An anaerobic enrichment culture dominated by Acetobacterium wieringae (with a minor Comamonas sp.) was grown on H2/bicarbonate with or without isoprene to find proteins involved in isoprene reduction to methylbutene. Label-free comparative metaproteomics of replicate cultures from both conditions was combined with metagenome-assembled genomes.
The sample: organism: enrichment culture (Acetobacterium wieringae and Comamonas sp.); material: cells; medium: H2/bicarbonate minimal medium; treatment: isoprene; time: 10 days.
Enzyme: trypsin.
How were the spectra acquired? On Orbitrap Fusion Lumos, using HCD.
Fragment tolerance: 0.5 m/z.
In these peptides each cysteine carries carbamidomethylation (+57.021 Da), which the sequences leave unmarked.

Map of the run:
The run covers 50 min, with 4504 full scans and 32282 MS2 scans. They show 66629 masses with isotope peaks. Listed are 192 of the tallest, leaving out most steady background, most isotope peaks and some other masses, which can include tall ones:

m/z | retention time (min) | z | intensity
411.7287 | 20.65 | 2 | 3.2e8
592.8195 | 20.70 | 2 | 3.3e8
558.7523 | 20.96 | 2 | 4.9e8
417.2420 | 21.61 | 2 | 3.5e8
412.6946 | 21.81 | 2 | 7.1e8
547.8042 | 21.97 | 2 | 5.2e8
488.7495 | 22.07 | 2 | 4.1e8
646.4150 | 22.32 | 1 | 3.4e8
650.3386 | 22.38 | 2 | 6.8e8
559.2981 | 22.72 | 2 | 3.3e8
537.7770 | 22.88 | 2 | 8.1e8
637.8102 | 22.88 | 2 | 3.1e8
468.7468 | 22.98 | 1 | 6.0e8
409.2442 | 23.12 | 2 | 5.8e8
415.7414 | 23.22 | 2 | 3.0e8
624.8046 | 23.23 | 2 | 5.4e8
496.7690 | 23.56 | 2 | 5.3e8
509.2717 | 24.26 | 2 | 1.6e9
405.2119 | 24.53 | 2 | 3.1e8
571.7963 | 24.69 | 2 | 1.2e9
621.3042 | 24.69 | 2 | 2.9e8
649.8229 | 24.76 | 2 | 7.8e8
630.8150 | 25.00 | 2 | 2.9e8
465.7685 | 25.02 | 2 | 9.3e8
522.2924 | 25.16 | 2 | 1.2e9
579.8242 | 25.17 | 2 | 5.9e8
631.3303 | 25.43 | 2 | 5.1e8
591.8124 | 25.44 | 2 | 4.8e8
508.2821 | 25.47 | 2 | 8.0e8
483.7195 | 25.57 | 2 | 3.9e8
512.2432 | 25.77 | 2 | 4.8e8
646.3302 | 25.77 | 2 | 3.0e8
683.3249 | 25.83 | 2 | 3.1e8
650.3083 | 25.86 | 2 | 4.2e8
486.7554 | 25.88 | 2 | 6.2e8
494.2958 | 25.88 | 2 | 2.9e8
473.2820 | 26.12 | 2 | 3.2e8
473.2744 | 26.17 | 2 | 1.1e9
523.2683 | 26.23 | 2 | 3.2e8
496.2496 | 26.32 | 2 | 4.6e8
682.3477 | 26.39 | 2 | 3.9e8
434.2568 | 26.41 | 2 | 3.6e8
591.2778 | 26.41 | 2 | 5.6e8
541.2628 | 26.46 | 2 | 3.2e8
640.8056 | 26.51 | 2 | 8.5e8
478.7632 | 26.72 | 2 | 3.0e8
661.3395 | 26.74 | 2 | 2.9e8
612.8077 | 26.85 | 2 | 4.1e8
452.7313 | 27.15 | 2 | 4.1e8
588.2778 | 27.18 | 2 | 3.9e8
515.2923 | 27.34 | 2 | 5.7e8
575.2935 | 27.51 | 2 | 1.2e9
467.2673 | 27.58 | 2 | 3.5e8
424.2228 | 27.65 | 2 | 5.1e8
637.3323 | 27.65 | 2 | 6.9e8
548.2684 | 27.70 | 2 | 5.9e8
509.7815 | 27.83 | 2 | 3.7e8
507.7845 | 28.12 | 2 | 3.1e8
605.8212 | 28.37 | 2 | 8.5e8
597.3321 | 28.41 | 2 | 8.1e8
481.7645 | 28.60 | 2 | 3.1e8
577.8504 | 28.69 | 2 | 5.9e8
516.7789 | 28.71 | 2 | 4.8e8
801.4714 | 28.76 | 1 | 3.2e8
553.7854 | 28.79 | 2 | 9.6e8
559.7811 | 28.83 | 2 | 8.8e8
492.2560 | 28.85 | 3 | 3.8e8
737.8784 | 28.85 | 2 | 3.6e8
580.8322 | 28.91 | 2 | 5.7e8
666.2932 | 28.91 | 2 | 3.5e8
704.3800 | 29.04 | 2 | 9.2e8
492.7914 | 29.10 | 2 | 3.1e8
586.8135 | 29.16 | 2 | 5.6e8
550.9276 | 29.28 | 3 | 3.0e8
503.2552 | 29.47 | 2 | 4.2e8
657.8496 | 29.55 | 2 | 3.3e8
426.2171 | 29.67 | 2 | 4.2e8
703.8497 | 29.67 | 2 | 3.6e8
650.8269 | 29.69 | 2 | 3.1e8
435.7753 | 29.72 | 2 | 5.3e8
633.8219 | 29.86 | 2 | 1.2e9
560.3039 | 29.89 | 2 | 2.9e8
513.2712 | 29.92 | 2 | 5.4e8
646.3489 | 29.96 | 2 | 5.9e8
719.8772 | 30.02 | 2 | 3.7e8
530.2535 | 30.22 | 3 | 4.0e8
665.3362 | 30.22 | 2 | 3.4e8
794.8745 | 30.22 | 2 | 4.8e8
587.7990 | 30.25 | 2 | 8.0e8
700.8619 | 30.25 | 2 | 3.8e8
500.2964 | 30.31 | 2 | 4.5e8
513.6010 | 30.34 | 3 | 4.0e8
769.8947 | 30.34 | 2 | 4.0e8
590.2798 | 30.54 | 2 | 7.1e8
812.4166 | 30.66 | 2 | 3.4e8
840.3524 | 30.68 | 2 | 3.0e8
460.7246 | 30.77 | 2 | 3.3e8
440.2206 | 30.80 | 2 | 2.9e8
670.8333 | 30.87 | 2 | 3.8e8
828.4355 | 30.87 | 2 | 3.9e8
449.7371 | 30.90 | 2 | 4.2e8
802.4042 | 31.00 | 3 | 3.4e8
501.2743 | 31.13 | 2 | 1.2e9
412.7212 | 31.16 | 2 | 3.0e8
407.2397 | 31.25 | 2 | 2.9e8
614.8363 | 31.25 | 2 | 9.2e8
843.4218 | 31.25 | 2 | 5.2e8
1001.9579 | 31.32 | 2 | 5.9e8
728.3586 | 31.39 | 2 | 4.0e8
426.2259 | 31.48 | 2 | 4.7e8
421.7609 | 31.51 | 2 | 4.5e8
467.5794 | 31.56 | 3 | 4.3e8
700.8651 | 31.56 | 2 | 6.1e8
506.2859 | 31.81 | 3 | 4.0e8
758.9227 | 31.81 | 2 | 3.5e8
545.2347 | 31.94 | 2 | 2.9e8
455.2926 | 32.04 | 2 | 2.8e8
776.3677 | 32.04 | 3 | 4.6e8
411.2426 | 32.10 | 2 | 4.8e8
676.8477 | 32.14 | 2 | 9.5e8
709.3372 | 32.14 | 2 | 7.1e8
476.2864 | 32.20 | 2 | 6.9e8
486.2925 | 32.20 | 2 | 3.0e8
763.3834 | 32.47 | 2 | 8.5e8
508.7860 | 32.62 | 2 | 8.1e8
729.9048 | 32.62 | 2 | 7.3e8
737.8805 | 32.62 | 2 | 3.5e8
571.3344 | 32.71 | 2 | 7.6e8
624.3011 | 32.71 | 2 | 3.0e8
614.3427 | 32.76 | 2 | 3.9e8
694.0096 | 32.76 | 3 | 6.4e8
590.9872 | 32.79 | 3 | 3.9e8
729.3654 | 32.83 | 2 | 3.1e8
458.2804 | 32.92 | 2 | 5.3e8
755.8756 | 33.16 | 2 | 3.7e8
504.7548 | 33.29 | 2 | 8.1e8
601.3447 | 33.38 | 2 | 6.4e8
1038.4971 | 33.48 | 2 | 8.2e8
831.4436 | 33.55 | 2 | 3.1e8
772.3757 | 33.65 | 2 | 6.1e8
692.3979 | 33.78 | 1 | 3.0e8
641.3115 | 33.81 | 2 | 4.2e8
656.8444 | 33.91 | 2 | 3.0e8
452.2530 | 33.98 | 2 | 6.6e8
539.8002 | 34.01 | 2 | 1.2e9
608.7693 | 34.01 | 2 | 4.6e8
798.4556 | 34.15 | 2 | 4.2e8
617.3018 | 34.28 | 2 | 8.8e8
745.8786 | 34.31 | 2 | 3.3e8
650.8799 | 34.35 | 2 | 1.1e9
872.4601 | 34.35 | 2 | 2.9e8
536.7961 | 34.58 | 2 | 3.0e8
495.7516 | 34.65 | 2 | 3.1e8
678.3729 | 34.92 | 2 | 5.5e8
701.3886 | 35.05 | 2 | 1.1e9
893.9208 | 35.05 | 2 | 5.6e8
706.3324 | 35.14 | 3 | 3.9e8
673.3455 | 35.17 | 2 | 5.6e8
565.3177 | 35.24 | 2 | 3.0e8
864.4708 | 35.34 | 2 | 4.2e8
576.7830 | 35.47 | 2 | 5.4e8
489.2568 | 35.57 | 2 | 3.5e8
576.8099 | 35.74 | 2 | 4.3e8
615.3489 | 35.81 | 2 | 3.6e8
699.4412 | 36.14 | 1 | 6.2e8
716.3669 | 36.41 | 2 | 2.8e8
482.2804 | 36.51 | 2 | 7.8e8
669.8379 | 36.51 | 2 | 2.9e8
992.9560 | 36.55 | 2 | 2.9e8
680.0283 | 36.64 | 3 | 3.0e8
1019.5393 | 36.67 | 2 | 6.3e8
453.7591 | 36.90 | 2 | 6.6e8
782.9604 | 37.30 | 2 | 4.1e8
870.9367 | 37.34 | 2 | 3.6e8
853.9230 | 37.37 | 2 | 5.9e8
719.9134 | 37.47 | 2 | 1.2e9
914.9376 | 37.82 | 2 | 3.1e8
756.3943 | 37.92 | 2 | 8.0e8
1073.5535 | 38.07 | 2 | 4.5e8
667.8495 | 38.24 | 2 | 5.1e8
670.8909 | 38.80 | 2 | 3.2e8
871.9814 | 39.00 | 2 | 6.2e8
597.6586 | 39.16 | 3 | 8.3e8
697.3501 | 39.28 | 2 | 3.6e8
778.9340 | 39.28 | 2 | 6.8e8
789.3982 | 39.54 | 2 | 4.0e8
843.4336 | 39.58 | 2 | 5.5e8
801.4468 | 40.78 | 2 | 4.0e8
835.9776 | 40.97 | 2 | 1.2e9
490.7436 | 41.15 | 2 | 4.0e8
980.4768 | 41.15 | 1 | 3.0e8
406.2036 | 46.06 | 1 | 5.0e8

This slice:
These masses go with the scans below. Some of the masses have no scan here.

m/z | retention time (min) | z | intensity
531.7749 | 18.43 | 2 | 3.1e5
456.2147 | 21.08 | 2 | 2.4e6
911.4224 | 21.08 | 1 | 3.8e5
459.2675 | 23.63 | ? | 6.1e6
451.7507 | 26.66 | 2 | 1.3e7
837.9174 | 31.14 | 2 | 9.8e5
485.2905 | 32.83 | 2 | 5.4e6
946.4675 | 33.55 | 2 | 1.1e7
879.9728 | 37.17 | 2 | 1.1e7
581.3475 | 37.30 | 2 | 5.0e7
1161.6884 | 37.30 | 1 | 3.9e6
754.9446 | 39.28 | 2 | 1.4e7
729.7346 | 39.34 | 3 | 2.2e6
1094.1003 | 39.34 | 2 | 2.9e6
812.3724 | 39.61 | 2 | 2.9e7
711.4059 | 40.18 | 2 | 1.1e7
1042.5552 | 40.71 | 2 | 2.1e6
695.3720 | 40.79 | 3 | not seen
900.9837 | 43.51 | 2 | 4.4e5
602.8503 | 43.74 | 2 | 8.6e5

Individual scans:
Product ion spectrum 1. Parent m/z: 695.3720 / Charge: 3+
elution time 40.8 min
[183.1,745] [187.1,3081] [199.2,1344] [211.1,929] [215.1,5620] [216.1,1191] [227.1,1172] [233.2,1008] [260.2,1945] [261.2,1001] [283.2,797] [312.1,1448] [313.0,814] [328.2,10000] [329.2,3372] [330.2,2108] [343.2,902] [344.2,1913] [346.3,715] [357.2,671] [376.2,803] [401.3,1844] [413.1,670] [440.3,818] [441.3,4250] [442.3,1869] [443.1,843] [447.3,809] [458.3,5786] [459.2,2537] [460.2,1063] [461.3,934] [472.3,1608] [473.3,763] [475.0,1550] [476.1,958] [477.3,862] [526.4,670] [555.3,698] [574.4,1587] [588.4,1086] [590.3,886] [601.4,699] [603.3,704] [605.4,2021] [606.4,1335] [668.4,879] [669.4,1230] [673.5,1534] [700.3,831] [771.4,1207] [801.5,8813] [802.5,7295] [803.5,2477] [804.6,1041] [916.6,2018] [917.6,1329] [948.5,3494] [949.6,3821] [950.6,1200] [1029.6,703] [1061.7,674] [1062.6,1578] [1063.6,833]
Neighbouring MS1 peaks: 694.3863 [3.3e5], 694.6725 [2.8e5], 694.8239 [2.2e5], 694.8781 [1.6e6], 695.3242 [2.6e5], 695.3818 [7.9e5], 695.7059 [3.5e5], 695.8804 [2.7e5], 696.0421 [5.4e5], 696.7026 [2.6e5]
Peak assignments: 949.6 (y_18++) | 916.6 (y_8) | 574.4 (y_5) | 673.5 (y_6) | 917.6 (y_8 iso1) | 771.4 (b_7) | 700.3 (b_6) | 1029.6 (y_9) | 601.4 (b_5)
Leading candidate: WVEDAVAVGQLNEVINTVK, probability 0.99

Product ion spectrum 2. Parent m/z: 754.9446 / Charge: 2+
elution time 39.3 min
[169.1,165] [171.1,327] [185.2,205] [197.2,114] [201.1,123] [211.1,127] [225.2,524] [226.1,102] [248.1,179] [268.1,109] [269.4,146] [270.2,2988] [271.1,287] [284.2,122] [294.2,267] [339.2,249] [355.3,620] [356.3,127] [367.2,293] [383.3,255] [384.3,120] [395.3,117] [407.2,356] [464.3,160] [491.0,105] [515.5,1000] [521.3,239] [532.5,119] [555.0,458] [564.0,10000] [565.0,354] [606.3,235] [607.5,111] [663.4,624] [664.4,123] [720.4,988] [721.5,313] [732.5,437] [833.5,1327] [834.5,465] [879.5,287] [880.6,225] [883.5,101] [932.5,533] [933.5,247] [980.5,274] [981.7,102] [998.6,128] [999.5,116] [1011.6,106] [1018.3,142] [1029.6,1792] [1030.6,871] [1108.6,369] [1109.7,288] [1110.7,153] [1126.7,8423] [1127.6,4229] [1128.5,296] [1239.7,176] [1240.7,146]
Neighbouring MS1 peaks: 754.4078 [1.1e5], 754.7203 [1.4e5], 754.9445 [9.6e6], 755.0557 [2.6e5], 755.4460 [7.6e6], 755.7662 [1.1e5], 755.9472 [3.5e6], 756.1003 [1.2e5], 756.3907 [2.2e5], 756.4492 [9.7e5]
Peak assignments: 564.0 (y_11++) | 1126.7 (y_11) | 1127.6 (y_11 iso1) | 270.2 (b_3) | 1029.6 (y_10) | 833.5 (y_8) | 515.5 (y_10++) | 720.4 (y_7) | 1030.6 (y_10 iso1) | 663.4 (y_6) | 355.3 (a_4) | 932.5 (y_9) | 834.5 (y_8 iso1) | 555.0 (y_11-H2O++) | 1108.6 (y_11-H2O) | 171.1 (b_2) | 721.5 (y_7 iso1) | 383.3 (b_4) | 933.5 (y_9 iso1) | 606.3 (y_5) | 664.4 (y_6 iso1) | 395.3 (y_3)
Leading candidate: LGVIPPVLGGPNFTK, probability 0.99

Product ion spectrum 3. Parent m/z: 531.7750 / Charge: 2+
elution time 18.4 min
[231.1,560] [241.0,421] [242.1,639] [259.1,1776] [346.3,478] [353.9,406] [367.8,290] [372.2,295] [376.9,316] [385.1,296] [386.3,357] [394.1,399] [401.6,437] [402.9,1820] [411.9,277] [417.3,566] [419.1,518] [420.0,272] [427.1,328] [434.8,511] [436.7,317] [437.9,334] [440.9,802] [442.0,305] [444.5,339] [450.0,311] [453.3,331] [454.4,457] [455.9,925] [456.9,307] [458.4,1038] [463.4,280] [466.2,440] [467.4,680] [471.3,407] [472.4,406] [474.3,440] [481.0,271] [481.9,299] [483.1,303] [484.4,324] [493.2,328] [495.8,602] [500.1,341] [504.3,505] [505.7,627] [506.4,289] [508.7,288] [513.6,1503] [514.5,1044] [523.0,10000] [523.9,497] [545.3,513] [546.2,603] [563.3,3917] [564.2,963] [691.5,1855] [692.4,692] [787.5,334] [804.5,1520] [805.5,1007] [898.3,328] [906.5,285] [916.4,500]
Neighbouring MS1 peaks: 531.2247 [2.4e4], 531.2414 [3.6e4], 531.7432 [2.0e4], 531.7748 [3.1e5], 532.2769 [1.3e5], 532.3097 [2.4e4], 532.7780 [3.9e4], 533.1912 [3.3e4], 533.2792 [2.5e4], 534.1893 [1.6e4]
Peak assignments: 523.0 (precursor-H2O++) | 563.3 (y_6) | 691.5 (y_7) | 402.9 (y_8++) | 259.1 (b_2) | 804.5 (y_8) | 458.4 (y_9-H2O++) | 805.5 (y_8 iso1) | 564.2 (y_6 iso1) | 692.4 (y_7 iso1) | 546.2 (y_6-NH3) | 231.1 (a_2) | 545.3 (y_6-H2O) | 241.0 (b_2-H2O) | 787.5 (y_8-NH3) | 372.2 (b_3) | 506.4 (y_5)
Leading candidate: EELKGSSGQK, probability 0.99

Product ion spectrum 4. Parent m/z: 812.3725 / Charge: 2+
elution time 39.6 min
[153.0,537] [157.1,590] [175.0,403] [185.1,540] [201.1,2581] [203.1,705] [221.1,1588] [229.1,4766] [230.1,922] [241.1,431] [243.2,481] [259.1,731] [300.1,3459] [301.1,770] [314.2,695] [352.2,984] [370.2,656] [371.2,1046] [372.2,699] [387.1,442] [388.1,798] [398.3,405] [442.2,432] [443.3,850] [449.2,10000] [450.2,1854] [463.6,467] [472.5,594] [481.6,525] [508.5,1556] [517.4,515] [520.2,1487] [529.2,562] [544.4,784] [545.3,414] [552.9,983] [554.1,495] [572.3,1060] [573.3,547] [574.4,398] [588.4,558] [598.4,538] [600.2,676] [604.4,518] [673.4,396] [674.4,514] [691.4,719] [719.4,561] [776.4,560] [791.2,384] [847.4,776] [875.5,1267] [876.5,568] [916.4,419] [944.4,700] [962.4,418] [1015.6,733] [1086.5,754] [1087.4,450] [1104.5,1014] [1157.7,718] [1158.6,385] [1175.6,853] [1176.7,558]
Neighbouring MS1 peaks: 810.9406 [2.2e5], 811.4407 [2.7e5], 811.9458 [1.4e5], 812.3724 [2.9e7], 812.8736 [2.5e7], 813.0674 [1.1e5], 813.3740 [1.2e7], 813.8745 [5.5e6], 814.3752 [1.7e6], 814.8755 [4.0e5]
Peak assignments: 449.2 (y_4) | 450.2 (y_4 iso1) | 221.1 (y_2) | 520.2 (y_5) | 875.5 (b_8) | 572.3 (b_5) | 1104.5 (b_11) | 352.2 (y_3) | 1175.6 (b_12) | 443.3 (b_4) | 544.4 (a_5) | 847.4 (a_8) | 1086.5 (b_11-H2O) | 1015.6 (b_10-H2O) | 691.4 (a_6) | 203.1 (y_2-H2O) | 944.4 (b_9-H2O) | 314.2 (b_3) | 157.1 (a_2) | 876.5 (b_8 iso1) | 719.4 (b_6) | 776.4 (b_7) | 1176.7 (b_12 iso1) | 185.1 (b_2) | 1087.4 (b_11-H2O iso1) | 962.4 (b_9)
Leading candidate: ALEEEFGVSAAAPMAM, probability 0.99

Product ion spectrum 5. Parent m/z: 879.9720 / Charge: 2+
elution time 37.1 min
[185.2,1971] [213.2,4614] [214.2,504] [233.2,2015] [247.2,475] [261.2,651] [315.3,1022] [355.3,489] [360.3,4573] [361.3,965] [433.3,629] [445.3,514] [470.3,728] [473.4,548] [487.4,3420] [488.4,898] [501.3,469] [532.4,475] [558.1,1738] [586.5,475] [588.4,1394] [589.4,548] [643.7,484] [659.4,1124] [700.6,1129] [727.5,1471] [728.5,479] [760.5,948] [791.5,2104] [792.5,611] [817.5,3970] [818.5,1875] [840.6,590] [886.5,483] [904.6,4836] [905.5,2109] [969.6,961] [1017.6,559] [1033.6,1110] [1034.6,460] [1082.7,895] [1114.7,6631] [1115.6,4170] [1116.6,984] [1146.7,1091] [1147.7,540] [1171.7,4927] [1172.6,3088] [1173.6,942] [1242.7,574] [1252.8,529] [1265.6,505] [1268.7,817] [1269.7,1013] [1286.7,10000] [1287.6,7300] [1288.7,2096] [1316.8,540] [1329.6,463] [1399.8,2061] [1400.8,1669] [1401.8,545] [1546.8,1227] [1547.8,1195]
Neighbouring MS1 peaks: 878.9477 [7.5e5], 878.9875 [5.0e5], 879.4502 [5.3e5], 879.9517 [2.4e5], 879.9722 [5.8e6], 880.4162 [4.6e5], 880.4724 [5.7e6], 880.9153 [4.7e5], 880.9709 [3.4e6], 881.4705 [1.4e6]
Peak assignments: 1286.7 (y_14) | 1287.6 (y_14 iso1) | 1114.7 (y_12) | 1171.7 (y_13) | 904.6 (y_10) | 213.2 (b_2) | 360.3 (b_3) | 1115.6 (y_12 iso1) | 817.5 (y_9) | 487.4 (y_5) | 1172.6 (y_13 iso1) | 905.5 (y_10 iso1) | 1399.8 (y_15) | 185.2 (a_2) | 818.5 (y_9 iso1) | 558.1 (y_12++) | 1400.8 (y_15 iso1) | 588.4 (y_6 or b_5) | 1546.8 (y_16) | 1547.8 (y_16 iso1) | 700.6 (y_15++) | 659.4 (y_7) | 1269.7 (y_14-NH3) | 361.3 (b_3 iso1) | 760.5 (y_8) | 488.4 (y_5 iso1) | 1082.7 (b_11-H2O) | 1268.7 (y_14-H2O) | 470.3 (y_5-NH3) | 1017.6 (y_11) | 473.4 (b_4) | 445.3 (a_4) | 886.5 (y_10-H2O) | 586.5 (y_13++)
Leading candidate: IVFIN[Deamidated]GPLSGTATPTGGR, probability 0.95

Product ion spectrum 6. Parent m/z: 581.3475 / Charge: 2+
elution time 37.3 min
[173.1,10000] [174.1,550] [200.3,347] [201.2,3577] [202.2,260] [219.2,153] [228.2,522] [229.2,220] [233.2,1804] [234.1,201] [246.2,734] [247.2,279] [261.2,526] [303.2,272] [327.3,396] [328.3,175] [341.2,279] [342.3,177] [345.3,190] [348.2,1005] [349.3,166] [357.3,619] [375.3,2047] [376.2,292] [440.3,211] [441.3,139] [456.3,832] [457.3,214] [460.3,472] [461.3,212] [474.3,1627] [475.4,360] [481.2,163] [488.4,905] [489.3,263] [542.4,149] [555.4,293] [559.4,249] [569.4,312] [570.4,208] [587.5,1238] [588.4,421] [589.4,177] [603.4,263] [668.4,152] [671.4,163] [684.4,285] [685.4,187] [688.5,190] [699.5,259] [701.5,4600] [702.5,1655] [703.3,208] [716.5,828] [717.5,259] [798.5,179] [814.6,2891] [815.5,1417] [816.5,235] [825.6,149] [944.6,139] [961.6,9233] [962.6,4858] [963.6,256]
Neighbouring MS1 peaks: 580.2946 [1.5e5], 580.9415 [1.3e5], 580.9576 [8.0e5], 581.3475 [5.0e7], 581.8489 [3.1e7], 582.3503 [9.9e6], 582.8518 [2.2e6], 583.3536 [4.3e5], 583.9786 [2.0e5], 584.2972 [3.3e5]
Peak assignments: 173.1 (a_2) | 961.6 (y_8) | 962.6 (y_8 iso1) | 701.5 (y_6) | 201.2 (b_2) | 814.6 (y_7) | 375.3 (y_3) | 702.5 (y_6 iso1) | 474.3 (y_4) | 815.5 (y_7 iso1) | 587.5 (y_5) | 348.2 (b_3) | 456.3 (y_4-H2O) | 246.2 (y_2) | 357.3 (y_3-H2O) | 228.2 (y_2-H2O) | 588.4 (y_5 iso1) | 475.4 (y_4 iso1) | 569.4 (y_5-H2O) | 376.2 (y_3 iso1) | 684.4 (y_6-NH3) | 461.3 (b_4) | 688.5 (b_6)
Leading candidate: TVFINIVEVK, probability 0.99

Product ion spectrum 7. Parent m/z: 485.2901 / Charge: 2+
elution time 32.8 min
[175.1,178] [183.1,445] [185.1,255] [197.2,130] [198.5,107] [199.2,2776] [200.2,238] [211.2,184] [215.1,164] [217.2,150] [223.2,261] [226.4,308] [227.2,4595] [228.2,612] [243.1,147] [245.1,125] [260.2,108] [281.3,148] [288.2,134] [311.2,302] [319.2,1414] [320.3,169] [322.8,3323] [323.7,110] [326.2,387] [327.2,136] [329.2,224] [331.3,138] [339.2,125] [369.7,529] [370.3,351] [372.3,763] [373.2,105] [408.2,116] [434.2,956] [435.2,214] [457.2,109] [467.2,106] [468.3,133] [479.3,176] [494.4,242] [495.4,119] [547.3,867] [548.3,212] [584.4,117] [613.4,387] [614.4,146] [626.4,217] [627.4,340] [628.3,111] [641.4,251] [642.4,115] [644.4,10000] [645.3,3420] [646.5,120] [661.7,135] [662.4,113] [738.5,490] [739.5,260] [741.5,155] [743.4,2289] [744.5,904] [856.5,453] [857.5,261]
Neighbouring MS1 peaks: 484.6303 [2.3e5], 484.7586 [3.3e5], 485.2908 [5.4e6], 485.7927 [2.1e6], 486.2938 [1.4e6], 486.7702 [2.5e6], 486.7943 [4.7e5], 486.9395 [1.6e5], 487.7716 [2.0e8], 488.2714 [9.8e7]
Peak assignments: 644.4 (y_6) | 227.2 (b_2) | 645.3 (y_6 iso1) | 322.8 (y_6++) | 199.2 (a_2) | 743.4 (y_7) | 319.2 (y_3) | 434.2 (y_4) | 744.5 (y_7 iso1) | 547.3 (y_5) | 372.3 (y_7++) | 856.5 (y_8) | 326.2 (b_3) | 627.4 (y_6-NH3) | 857.5 (y_8 iso1) | 626.4 (y_6-H2O) | 435.2 (y_4 iso1) | 548.3 (y_5 iso1) | 628.3 (y_6-NH3 iso1)
Leading candidate: LLVPIDGSR, probability 0.98

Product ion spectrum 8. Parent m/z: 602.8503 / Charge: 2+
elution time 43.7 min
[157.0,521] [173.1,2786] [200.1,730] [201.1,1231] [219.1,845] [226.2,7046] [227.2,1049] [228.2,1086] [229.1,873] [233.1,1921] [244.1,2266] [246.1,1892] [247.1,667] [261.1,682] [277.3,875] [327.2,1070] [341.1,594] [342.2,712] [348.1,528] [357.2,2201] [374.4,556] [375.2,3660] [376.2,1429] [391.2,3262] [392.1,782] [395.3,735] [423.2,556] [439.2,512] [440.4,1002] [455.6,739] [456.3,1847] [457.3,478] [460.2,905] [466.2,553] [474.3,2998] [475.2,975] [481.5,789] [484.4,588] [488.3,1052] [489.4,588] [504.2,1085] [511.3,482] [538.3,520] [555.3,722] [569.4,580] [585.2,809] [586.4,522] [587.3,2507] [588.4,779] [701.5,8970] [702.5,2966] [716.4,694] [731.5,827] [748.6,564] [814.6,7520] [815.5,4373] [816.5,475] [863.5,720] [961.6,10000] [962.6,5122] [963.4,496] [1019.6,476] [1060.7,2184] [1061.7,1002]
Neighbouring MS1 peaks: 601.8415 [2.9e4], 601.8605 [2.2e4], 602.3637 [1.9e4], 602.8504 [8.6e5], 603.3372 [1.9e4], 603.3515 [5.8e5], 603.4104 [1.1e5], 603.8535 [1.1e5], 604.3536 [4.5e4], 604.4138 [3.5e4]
Compared with scan 6, this peptide measures about 43.01 Da heavier. The peaks in common include that scan's y_2, y_3, y_4, y_5, y_6, y_7 and y_8. Shifted by that mass: that scan's b_2 to 244.1, b_3 to 391.2, b_4 to 504.2, b_6 to 731.5.
Peak assignments: 961.6 (y_8) | 701.5 (y_6) | 814.6 (y_7) | 226.2 (b_2-H2O) | 962.6 (y_8 iso1) | 815.5 (y_7 iso1) | 375.2 (y_3) | 391.2 (b_3) | 474.3 (y_4) | 702.5 (y_6 iso1) | 587.3 (y_5) | 244.1 (b_2) | 357.2 (y_3-H2O) | 1060.7 (y_9) | 246.1 (y_2) | 456.3 (y_4-H2O) | 228.2 (y_2-H2O) | 504.2 (b_4) | 1061.7 (y_9 iso1) | 475.2 (y_4 iso1) | 731.5 (b_6) | 481.5 (y_8++) | 392.1 (b_3 iso1) | 588.4 (y_5 iso1) | 342.2 (y_6-H2O++) | 569.4 (y_5-H2O)
Leading candidate: [Carbamyl]-TVFINIVEVK, probability 0.90

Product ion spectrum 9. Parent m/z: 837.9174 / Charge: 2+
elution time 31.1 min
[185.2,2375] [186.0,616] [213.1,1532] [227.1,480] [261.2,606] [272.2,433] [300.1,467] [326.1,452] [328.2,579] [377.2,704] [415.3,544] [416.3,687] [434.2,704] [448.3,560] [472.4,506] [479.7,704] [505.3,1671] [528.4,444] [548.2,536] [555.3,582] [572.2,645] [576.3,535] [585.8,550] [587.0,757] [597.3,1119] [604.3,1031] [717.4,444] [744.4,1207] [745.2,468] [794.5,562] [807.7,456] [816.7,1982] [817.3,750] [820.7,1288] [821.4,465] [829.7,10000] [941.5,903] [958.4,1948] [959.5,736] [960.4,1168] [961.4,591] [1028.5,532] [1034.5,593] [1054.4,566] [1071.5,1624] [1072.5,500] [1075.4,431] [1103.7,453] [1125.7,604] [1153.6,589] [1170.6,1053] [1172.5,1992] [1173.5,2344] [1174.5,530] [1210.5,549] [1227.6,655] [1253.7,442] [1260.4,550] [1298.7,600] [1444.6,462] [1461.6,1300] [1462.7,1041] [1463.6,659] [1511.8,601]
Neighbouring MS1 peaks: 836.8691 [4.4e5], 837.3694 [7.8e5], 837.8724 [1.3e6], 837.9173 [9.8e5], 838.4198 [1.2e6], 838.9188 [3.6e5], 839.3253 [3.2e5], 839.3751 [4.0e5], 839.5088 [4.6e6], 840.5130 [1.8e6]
Peak assignments: 958.4 (b_8) | 505.3 (y_5) | 1071.5 (b_9) | 1170.6 (b_10) | 604.3 (y_6) | 941.5 (b_8-NH3) | 959.5 (b_8 iso1) | 377.2 (y_3) | 1227.6 (b_11) | 572.2 (b_4) | 1511.8 (b_14-NH3) | 1298.7 (b_12) | 1153.6 (b_10-NH3) | 555.3 (b_4-NH3) | 328.2 (b_2) | 1054.4 (b_9-NH3) | 448.3 (y_4) | 1210.5 (b_11-NH3) | 1072.5 (b_9 iso1) | 300.1 (a_2) | 1103.7 (y_11) | 717.4 (y_7)
Leading candidate: [Carbamyl]-RQEDVSAEIVGATEK, probability 0.80 or something else, probability 0.20

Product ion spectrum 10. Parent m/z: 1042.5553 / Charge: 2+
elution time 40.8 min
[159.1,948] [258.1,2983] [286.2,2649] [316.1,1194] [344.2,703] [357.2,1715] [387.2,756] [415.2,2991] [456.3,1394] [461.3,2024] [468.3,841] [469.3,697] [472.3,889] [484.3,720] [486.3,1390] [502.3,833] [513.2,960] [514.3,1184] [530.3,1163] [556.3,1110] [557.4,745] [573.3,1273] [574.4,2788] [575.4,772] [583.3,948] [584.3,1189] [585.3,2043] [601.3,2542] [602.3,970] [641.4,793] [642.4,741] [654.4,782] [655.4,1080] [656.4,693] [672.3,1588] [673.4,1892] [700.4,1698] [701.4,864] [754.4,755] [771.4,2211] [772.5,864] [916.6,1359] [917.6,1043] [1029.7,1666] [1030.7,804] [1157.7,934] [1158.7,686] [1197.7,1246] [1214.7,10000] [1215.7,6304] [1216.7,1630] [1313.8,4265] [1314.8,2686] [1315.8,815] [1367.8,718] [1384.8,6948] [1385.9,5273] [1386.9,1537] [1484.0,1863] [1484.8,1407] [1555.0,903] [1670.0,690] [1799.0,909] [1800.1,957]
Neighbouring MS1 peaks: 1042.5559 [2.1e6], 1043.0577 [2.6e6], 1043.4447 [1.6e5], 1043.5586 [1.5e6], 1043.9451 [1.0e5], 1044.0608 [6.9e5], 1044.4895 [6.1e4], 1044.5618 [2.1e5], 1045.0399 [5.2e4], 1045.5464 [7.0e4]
The same neutral mass as scan 1, at another charge and at about the same time. The peaks in common include that scan's b_5, b_6, b_7, y_5, y_6, y_8 and y_9.
Peak assignments: 1214.7 (y_11) | 1384.8 (y_13) | 1215.7 (y_11 iso1) | 1385.9 (y_13 iso1) | 1313.8 (y_12) | 415.2 (b_3) | 258.1 (a_2) | 574.4 (y_5) | 1314.8 (y_12 iso1) | 286.2 (b_2) | 601.3 (b_5) | 771.4 (b_7) | 461.3 (y_4) | 673.4 (y_6) | 1484.0 (y_14) | 700.4 (b_6) | 1029.7 (y_9) | 672.3 (a_6) | 1484.8 (y_14 iso1) | 916.6 (y_8) | 573.3 (a_5) | 1197.7 (y_11-NH3) | 584.3 (b_5-NH3) | 530.3 (b_4) | 655.4 (y_6-H2O) | 602.3 (b_5 iso1) | 513.2 (b_4-NH3) | 1800.1 (y_17 iso1) | 583.3 (b_5-H2O) | 1157.7 (y_10) | 1799.0 (y_17) | 1555.0 (y_15) | 701.4 (b_6 iso1) | 772.5 (b_7 iso1) | 502.3 (a_4) | 1030.7 (y_9 iso1) | 575.4 (y_5 iso1) | 387.2 (a_3) | 754.4 (b_7-NH3) | 1367.8 (y_13-NH3) | 1670.0 (y_16) | 1158.7 (y_10 iso1)
Leading candidate: WVEDAVAVGQLNEVINTVK, probability 0.99

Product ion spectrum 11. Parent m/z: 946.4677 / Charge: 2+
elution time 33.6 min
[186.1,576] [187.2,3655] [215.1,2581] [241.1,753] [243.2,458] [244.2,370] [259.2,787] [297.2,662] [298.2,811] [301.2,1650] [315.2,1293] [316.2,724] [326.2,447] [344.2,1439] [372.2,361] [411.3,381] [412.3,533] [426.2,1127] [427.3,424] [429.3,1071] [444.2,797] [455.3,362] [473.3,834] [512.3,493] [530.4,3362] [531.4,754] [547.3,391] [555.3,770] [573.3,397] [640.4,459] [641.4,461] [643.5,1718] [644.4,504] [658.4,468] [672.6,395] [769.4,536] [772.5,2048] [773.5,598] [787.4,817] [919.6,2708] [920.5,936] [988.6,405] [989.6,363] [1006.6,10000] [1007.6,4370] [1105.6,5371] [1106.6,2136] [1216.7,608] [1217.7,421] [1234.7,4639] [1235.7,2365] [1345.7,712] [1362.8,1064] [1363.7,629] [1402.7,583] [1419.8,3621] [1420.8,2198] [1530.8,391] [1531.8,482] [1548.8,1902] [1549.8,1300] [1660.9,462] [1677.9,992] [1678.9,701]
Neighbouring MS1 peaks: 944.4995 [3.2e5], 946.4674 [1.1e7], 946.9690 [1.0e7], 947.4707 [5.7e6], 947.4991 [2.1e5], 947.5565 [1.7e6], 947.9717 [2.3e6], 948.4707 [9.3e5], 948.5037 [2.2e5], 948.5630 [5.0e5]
Peak assignments: 1006.6 (y_9) | 1105.6 (y_10) | 1234.7 (y_11) | 1007.6 (y_9 iso1) | 187.2 (a_2) | 1419.8 (y_13) | 530.4 (y_5) | 919.6 (y_8) | 215.1 (b_2) | 1235.7 (y_11 iso1) | 1420.8 (y_13 iso1) | 1106.6 (y_10 iso1) | 772.5 (y_7) | 1548.8 (y_14) | 643.5 (y_6) | 301.2 (y_3) | 344.2 (b_3) | 1549.8 (y_14 iso1) | 429.3 (y_4) | 1362.8 (y_12 or b_12) | 1677.9 (y_15) | 920.5 (y_8 iso1) | 473.3 (b_4) | 787.4 (b_7) | 531.4 (y_5 iso1) | 1678.9 (y_15 iso1) | 1216.7 (y_11-H2O) | 773.5 (y_7 iso1) | 1402.7 (y_13-NH3) | 769.4 (b_7-H2O) | 412.3 (y_4-NH3) | 644.4 (y_6 iso1) | 1531.8 (y_14-NH3) | 658.4 (b_6) | 1660.9 (y_15-NH3) | 641.4 (b_6-NH3) | 640.4 (b_6-H2O) | 326.2 (b_3-H2O) | 988.6 (y_9-H2O) | 1530.8 (y_14-H2O) | 411.3 (y_4-H2O) | 244.2 (y_2) | 455.3 (b_4-H2O)
Leading candidate: TLEEGQEVSFEITQGPK, probability 0.99

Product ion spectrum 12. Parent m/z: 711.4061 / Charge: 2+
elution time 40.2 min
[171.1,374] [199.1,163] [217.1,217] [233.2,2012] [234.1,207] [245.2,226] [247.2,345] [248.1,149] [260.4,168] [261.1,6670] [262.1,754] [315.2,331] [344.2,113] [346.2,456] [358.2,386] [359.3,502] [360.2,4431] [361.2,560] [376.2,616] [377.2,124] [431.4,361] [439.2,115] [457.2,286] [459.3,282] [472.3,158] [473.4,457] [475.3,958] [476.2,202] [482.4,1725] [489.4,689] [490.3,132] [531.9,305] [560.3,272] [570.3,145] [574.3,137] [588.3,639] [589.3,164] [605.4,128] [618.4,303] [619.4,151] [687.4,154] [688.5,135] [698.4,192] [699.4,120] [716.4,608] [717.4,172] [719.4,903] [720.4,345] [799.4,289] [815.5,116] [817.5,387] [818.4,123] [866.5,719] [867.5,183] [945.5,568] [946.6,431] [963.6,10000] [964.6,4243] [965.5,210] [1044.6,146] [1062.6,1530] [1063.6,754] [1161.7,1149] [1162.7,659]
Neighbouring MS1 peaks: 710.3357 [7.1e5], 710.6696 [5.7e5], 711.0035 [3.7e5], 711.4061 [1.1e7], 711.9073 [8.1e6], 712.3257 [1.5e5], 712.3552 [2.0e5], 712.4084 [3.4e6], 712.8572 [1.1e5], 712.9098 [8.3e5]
Peak assignments: 963.6 (y_8) | 261.1 (b_2) | 360.2 (b_3) | 964.6 (y_8 iso1) | 233.2 (a_2) | 482.4 (y_8++) | 1062.6 (y_9) | 1161.7 (y_10) | 719.4 (y_6) | 1063.6 (y_9 iso1) | 866.5 (y_7) | 489.4 (y_4) | 1162.7 (y_10 iso1) | 376.2 (y_3) | 945.5 (y_8-H2O) | 361.2 (b_3 iso1) | 359.3 (y_3-NH3) | 358.2 (y_3-H2O) | 431.4 (a_4) | 720.4 (y_6 iso1) | 531.9 (y_9++) | 618.4 (y_5) | 459.3 (b_4) | 867.5 (y_7 iso1) | 619.4 (y_5 iso1) | 490.3 (y_4 iso1) | 377.2 (y_3 iso1)
Leading candidate: LFVVPFTEIQTK, probability 0.99

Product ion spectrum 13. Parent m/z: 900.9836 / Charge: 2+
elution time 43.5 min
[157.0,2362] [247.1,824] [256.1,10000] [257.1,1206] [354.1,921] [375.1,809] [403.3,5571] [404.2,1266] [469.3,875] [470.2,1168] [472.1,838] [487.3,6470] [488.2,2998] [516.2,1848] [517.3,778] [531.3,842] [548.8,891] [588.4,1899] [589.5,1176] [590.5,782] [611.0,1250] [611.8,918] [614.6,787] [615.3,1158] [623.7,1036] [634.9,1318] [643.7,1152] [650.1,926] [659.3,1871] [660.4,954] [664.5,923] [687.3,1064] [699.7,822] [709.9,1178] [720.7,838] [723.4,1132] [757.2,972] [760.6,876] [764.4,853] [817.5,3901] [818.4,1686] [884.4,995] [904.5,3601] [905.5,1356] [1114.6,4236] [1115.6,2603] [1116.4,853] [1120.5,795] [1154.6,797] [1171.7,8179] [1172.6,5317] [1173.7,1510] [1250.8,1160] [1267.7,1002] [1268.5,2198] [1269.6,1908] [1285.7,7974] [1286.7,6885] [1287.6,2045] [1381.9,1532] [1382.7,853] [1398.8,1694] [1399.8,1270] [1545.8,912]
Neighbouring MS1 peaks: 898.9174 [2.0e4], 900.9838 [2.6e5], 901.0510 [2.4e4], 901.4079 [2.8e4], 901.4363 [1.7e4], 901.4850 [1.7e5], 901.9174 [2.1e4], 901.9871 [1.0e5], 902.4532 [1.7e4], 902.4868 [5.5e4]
Compared with scan 5, the neutral mass is about 42.02 Da heavier. Shared peaks include scan 5's y_5, y_7, y_9, y_10, y_12 and y_13.
Peak assignments: 256.1 (b_2) | 1171.7 (y_13) | 1285.7 (y_14) | 1286.7 (y_14 iso1) | 487.3 (y_5) | 403.3 (b_3) | 1172.6 (y_13 iso1) | 1114.6 (y_12) | 817.5 (y_9) | 904.5 (y_10) | 1115.6 (y_12 iso1) | 588.4 (y_6) | 659.3 (y_7) | 516.2 (b_4) | 1398.8 (y_15) | 818.4 (y_9 iso1) | 905.5 (y_10 iso1) | 1399.8 (y_15 iso1) | 404.2 (b_3 iso1) | 470.2 (y_5-NH3) | 687.3 (b_6) | 1267.7 (y_14-H2O) | 660.4 (y_7 iso1) | 1545.8 (y_16) | 548.8 (y_12-H2O++) | 469.3 (y_5-H2O) | 375.1 (a_3) | 1154.6 (y_13-NH3) | 517.3 (b_4 iso1)
Leading candidate: [Carbamyl]-IVFINGPLSGTATPTGGR, probability 0.90

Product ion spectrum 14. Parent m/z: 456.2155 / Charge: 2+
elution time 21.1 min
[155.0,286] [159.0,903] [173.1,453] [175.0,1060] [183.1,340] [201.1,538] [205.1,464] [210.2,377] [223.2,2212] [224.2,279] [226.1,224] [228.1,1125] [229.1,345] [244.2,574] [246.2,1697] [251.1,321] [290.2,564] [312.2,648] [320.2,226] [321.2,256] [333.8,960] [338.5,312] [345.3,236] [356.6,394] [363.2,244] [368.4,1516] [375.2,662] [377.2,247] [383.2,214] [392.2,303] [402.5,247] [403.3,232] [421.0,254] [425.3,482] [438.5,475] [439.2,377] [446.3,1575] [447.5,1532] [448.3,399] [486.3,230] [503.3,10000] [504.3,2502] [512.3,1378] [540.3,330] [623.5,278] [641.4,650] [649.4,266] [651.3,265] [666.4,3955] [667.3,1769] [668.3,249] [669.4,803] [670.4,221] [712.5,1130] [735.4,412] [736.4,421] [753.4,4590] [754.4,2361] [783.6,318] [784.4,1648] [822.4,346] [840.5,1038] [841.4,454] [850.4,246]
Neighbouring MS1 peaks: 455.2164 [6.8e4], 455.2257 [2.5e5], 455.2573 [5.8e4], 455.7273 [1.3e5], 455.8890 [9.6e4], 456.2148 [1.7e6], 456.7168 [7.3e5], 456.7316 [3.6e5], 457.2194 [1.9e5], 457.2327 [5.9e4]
Peak assignments: 503.3 (y_5) | 753.4 (y_7) | 666.4 (y_6) | 504.3 (y_5 iso1) | 754.4 (y_7 iso1) | 667.3 (y_6 iso1) | 246.2 (b_3 or y_2) | 446.3 (y_4) | 368.4 (y_7-H2O++) | 228.1 (b_3-H2O) | 840.5 (y_8) | 333.8 (y_6++) | 159.0 (b_2) | 375.2 (y_3) | 841.4 (y_8 iso1) | 736.4 (y_7-NH3) | 735.4 (y_7-H2O) | 822.4 (y_8-H2O) | 377.2 (y_7++) | 486.3 (y_5-NH3)
Leading candidate: ASSYGAEAR, probability 0.99

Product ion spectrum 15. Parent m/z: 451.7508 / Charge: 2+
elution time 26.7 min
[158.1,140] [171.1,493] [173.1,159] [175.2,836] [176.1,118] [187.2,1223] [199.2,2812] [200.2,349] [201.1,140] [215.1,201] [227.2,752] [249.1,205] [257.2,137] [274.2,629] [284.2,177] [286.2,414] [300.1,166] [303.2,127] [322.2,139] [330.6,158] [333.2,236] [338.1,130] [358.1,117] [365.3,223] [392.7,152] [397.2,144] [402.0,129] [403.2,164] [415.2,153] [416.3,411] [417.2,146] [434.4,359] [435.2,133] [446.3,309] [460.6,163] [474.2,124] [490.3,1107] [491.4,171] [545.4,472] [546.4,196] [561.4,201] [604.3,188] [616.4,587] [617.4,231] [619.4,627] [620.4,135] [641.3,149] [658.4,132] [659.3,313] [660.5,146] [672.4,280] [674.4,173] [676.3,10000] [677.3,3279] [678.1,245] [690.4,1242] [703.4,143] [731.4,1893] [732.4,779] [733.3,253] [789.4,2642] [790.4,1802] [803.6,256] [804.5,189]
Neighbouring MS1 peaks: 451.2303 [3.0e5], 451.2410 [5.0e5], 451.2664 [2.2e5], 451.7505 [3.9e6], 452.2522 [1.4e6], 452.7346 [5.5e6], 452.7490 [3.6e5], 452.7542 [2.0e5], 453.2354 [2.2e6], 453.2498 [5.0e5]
Peak assignments: 676.3 (y_6) | 677.3 (y_6 iso1) | 199.2 (a_2) | 789.4 (y_7) | 490.3 (y_4) | 175.2 (y_1) | 227.2 (b_2) | 274.2 (y_2) | 619.4 (y_5) | 659.3 (y_6-NH3) | 491.4 (y_4 iso1) | 660.5 (y_6-NH3 iso1) | 620.4 (y_5 iso1)
Leading candidate: ILGESEVR, probability 0.99

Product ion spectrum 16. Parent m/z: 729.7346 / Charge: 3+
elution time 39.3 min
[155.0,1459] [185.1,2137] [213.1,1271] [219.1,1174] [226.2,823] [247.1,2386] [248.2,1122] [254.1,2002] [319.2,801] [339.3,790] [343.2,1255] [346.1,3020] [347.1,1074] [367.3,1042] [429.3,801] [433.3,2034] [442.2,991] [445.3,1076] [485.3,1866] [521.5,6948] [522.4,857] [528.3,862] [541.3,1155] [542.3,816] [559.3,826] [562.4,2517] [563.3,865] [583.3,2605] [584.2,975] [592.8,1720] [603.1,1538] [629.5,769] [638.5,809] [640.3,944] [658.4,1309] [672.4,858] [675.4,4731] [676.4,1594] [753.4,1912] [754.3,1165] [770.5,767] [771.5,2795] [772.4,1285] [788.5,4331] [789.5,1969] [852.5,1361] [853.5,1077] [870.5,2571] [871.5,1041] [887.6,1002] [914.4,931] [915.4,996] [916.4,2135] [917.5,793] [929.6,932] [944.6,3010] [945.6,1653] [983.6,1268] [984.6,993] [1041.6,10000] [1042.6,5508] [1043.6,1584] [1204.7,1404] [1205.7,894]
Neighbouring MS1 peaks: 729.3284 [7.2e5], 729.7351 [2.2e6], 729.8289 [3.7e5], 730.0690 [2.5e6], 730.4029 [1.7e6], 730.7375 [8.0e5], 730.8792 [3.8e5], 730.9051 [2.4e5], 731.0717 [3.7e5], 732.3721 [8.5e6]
Peak assignments: 1041.6 (y_10) | 521.5 (y_10++) | 1042.6 (y_10 iso1) | 675.4 (y_6) | 788.5 (y_7) | 944.6 (y_9) | 771.5 (b_7) | 870.5 (b_8) | 562.4 (y_5) | 185.1 (a_2) | 433.3 (y_4) | 789.5 (y_7 iso1) | 753.4 (b_7-H2O) | 945.6 (y_9 iso1) | 676.4 (y_6 iso1) | 603.1 (y_11++) | 1204.7 (y_11) | 852.5 (b_8-H2O) | 658.4 (y_6-NH3) | 772.4 (b_7 iso1) | 213.1 (b_2) | 983.6 (b_9) | 754.3 (b_7-H2O iso1) | 248.2 (y_2) | 871.5 (b_8 iso1) | 887.6 (y_8) | 984.6 (b_9 iso1) | 1205.7 (y_11 iso1) | 563.3 (y_5 iso1) | 770.5 (y_7-H2O)
Leading candidate: VIVDQDTVLYPGVILEGQTK, probability 0.99

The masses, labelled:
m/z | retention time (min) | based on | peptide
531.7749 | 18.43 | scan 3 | EELKGSSGQK
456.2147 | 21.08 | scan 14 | ASSYGAEAR
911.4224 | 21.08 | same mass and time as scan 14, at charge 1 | ASSYGAEAR
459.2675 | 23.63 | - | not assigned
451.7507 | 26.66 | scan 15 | ILGESEVR
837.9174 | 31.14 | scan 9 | [Carbamyl]-RQEDVSAEIVGATEK (uncertain)
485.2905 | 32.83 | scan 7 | LLVPIDGSR
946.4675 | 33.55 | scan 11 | TLEEGQEVSFEITQGPK
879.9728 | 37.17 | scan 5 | IVFIN[Deamidated]GPLSGTATPTGGR
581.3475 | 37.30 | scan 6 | TVFINIVEVK
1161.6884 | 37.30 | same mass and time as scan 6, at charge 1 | TVFINIVEVK
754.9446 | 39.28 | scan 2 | LGVIPPVLGGPNFTK
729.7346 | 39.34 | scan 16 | VIVDQDTVLYPGVILEGQTK
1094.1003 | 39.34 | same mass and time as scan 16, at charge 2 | VIVDQDTVLYPGVILEGQTK
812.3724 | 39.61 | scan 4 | ALEEEFGVSAAAPMAM
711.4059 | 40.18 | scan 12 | LFVVPFTEIQTK
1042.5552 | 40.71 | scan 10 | WVEDAVAVGQLNEVINTVK
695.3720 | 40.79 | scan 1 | WVEDAVAVGQLNEVINTVK
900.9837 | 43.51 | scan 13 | [Carbamyl]-IVFINGPLSGTATPTGGR
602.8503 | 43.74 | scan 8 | [Carbamyl]-TVFINIVEVK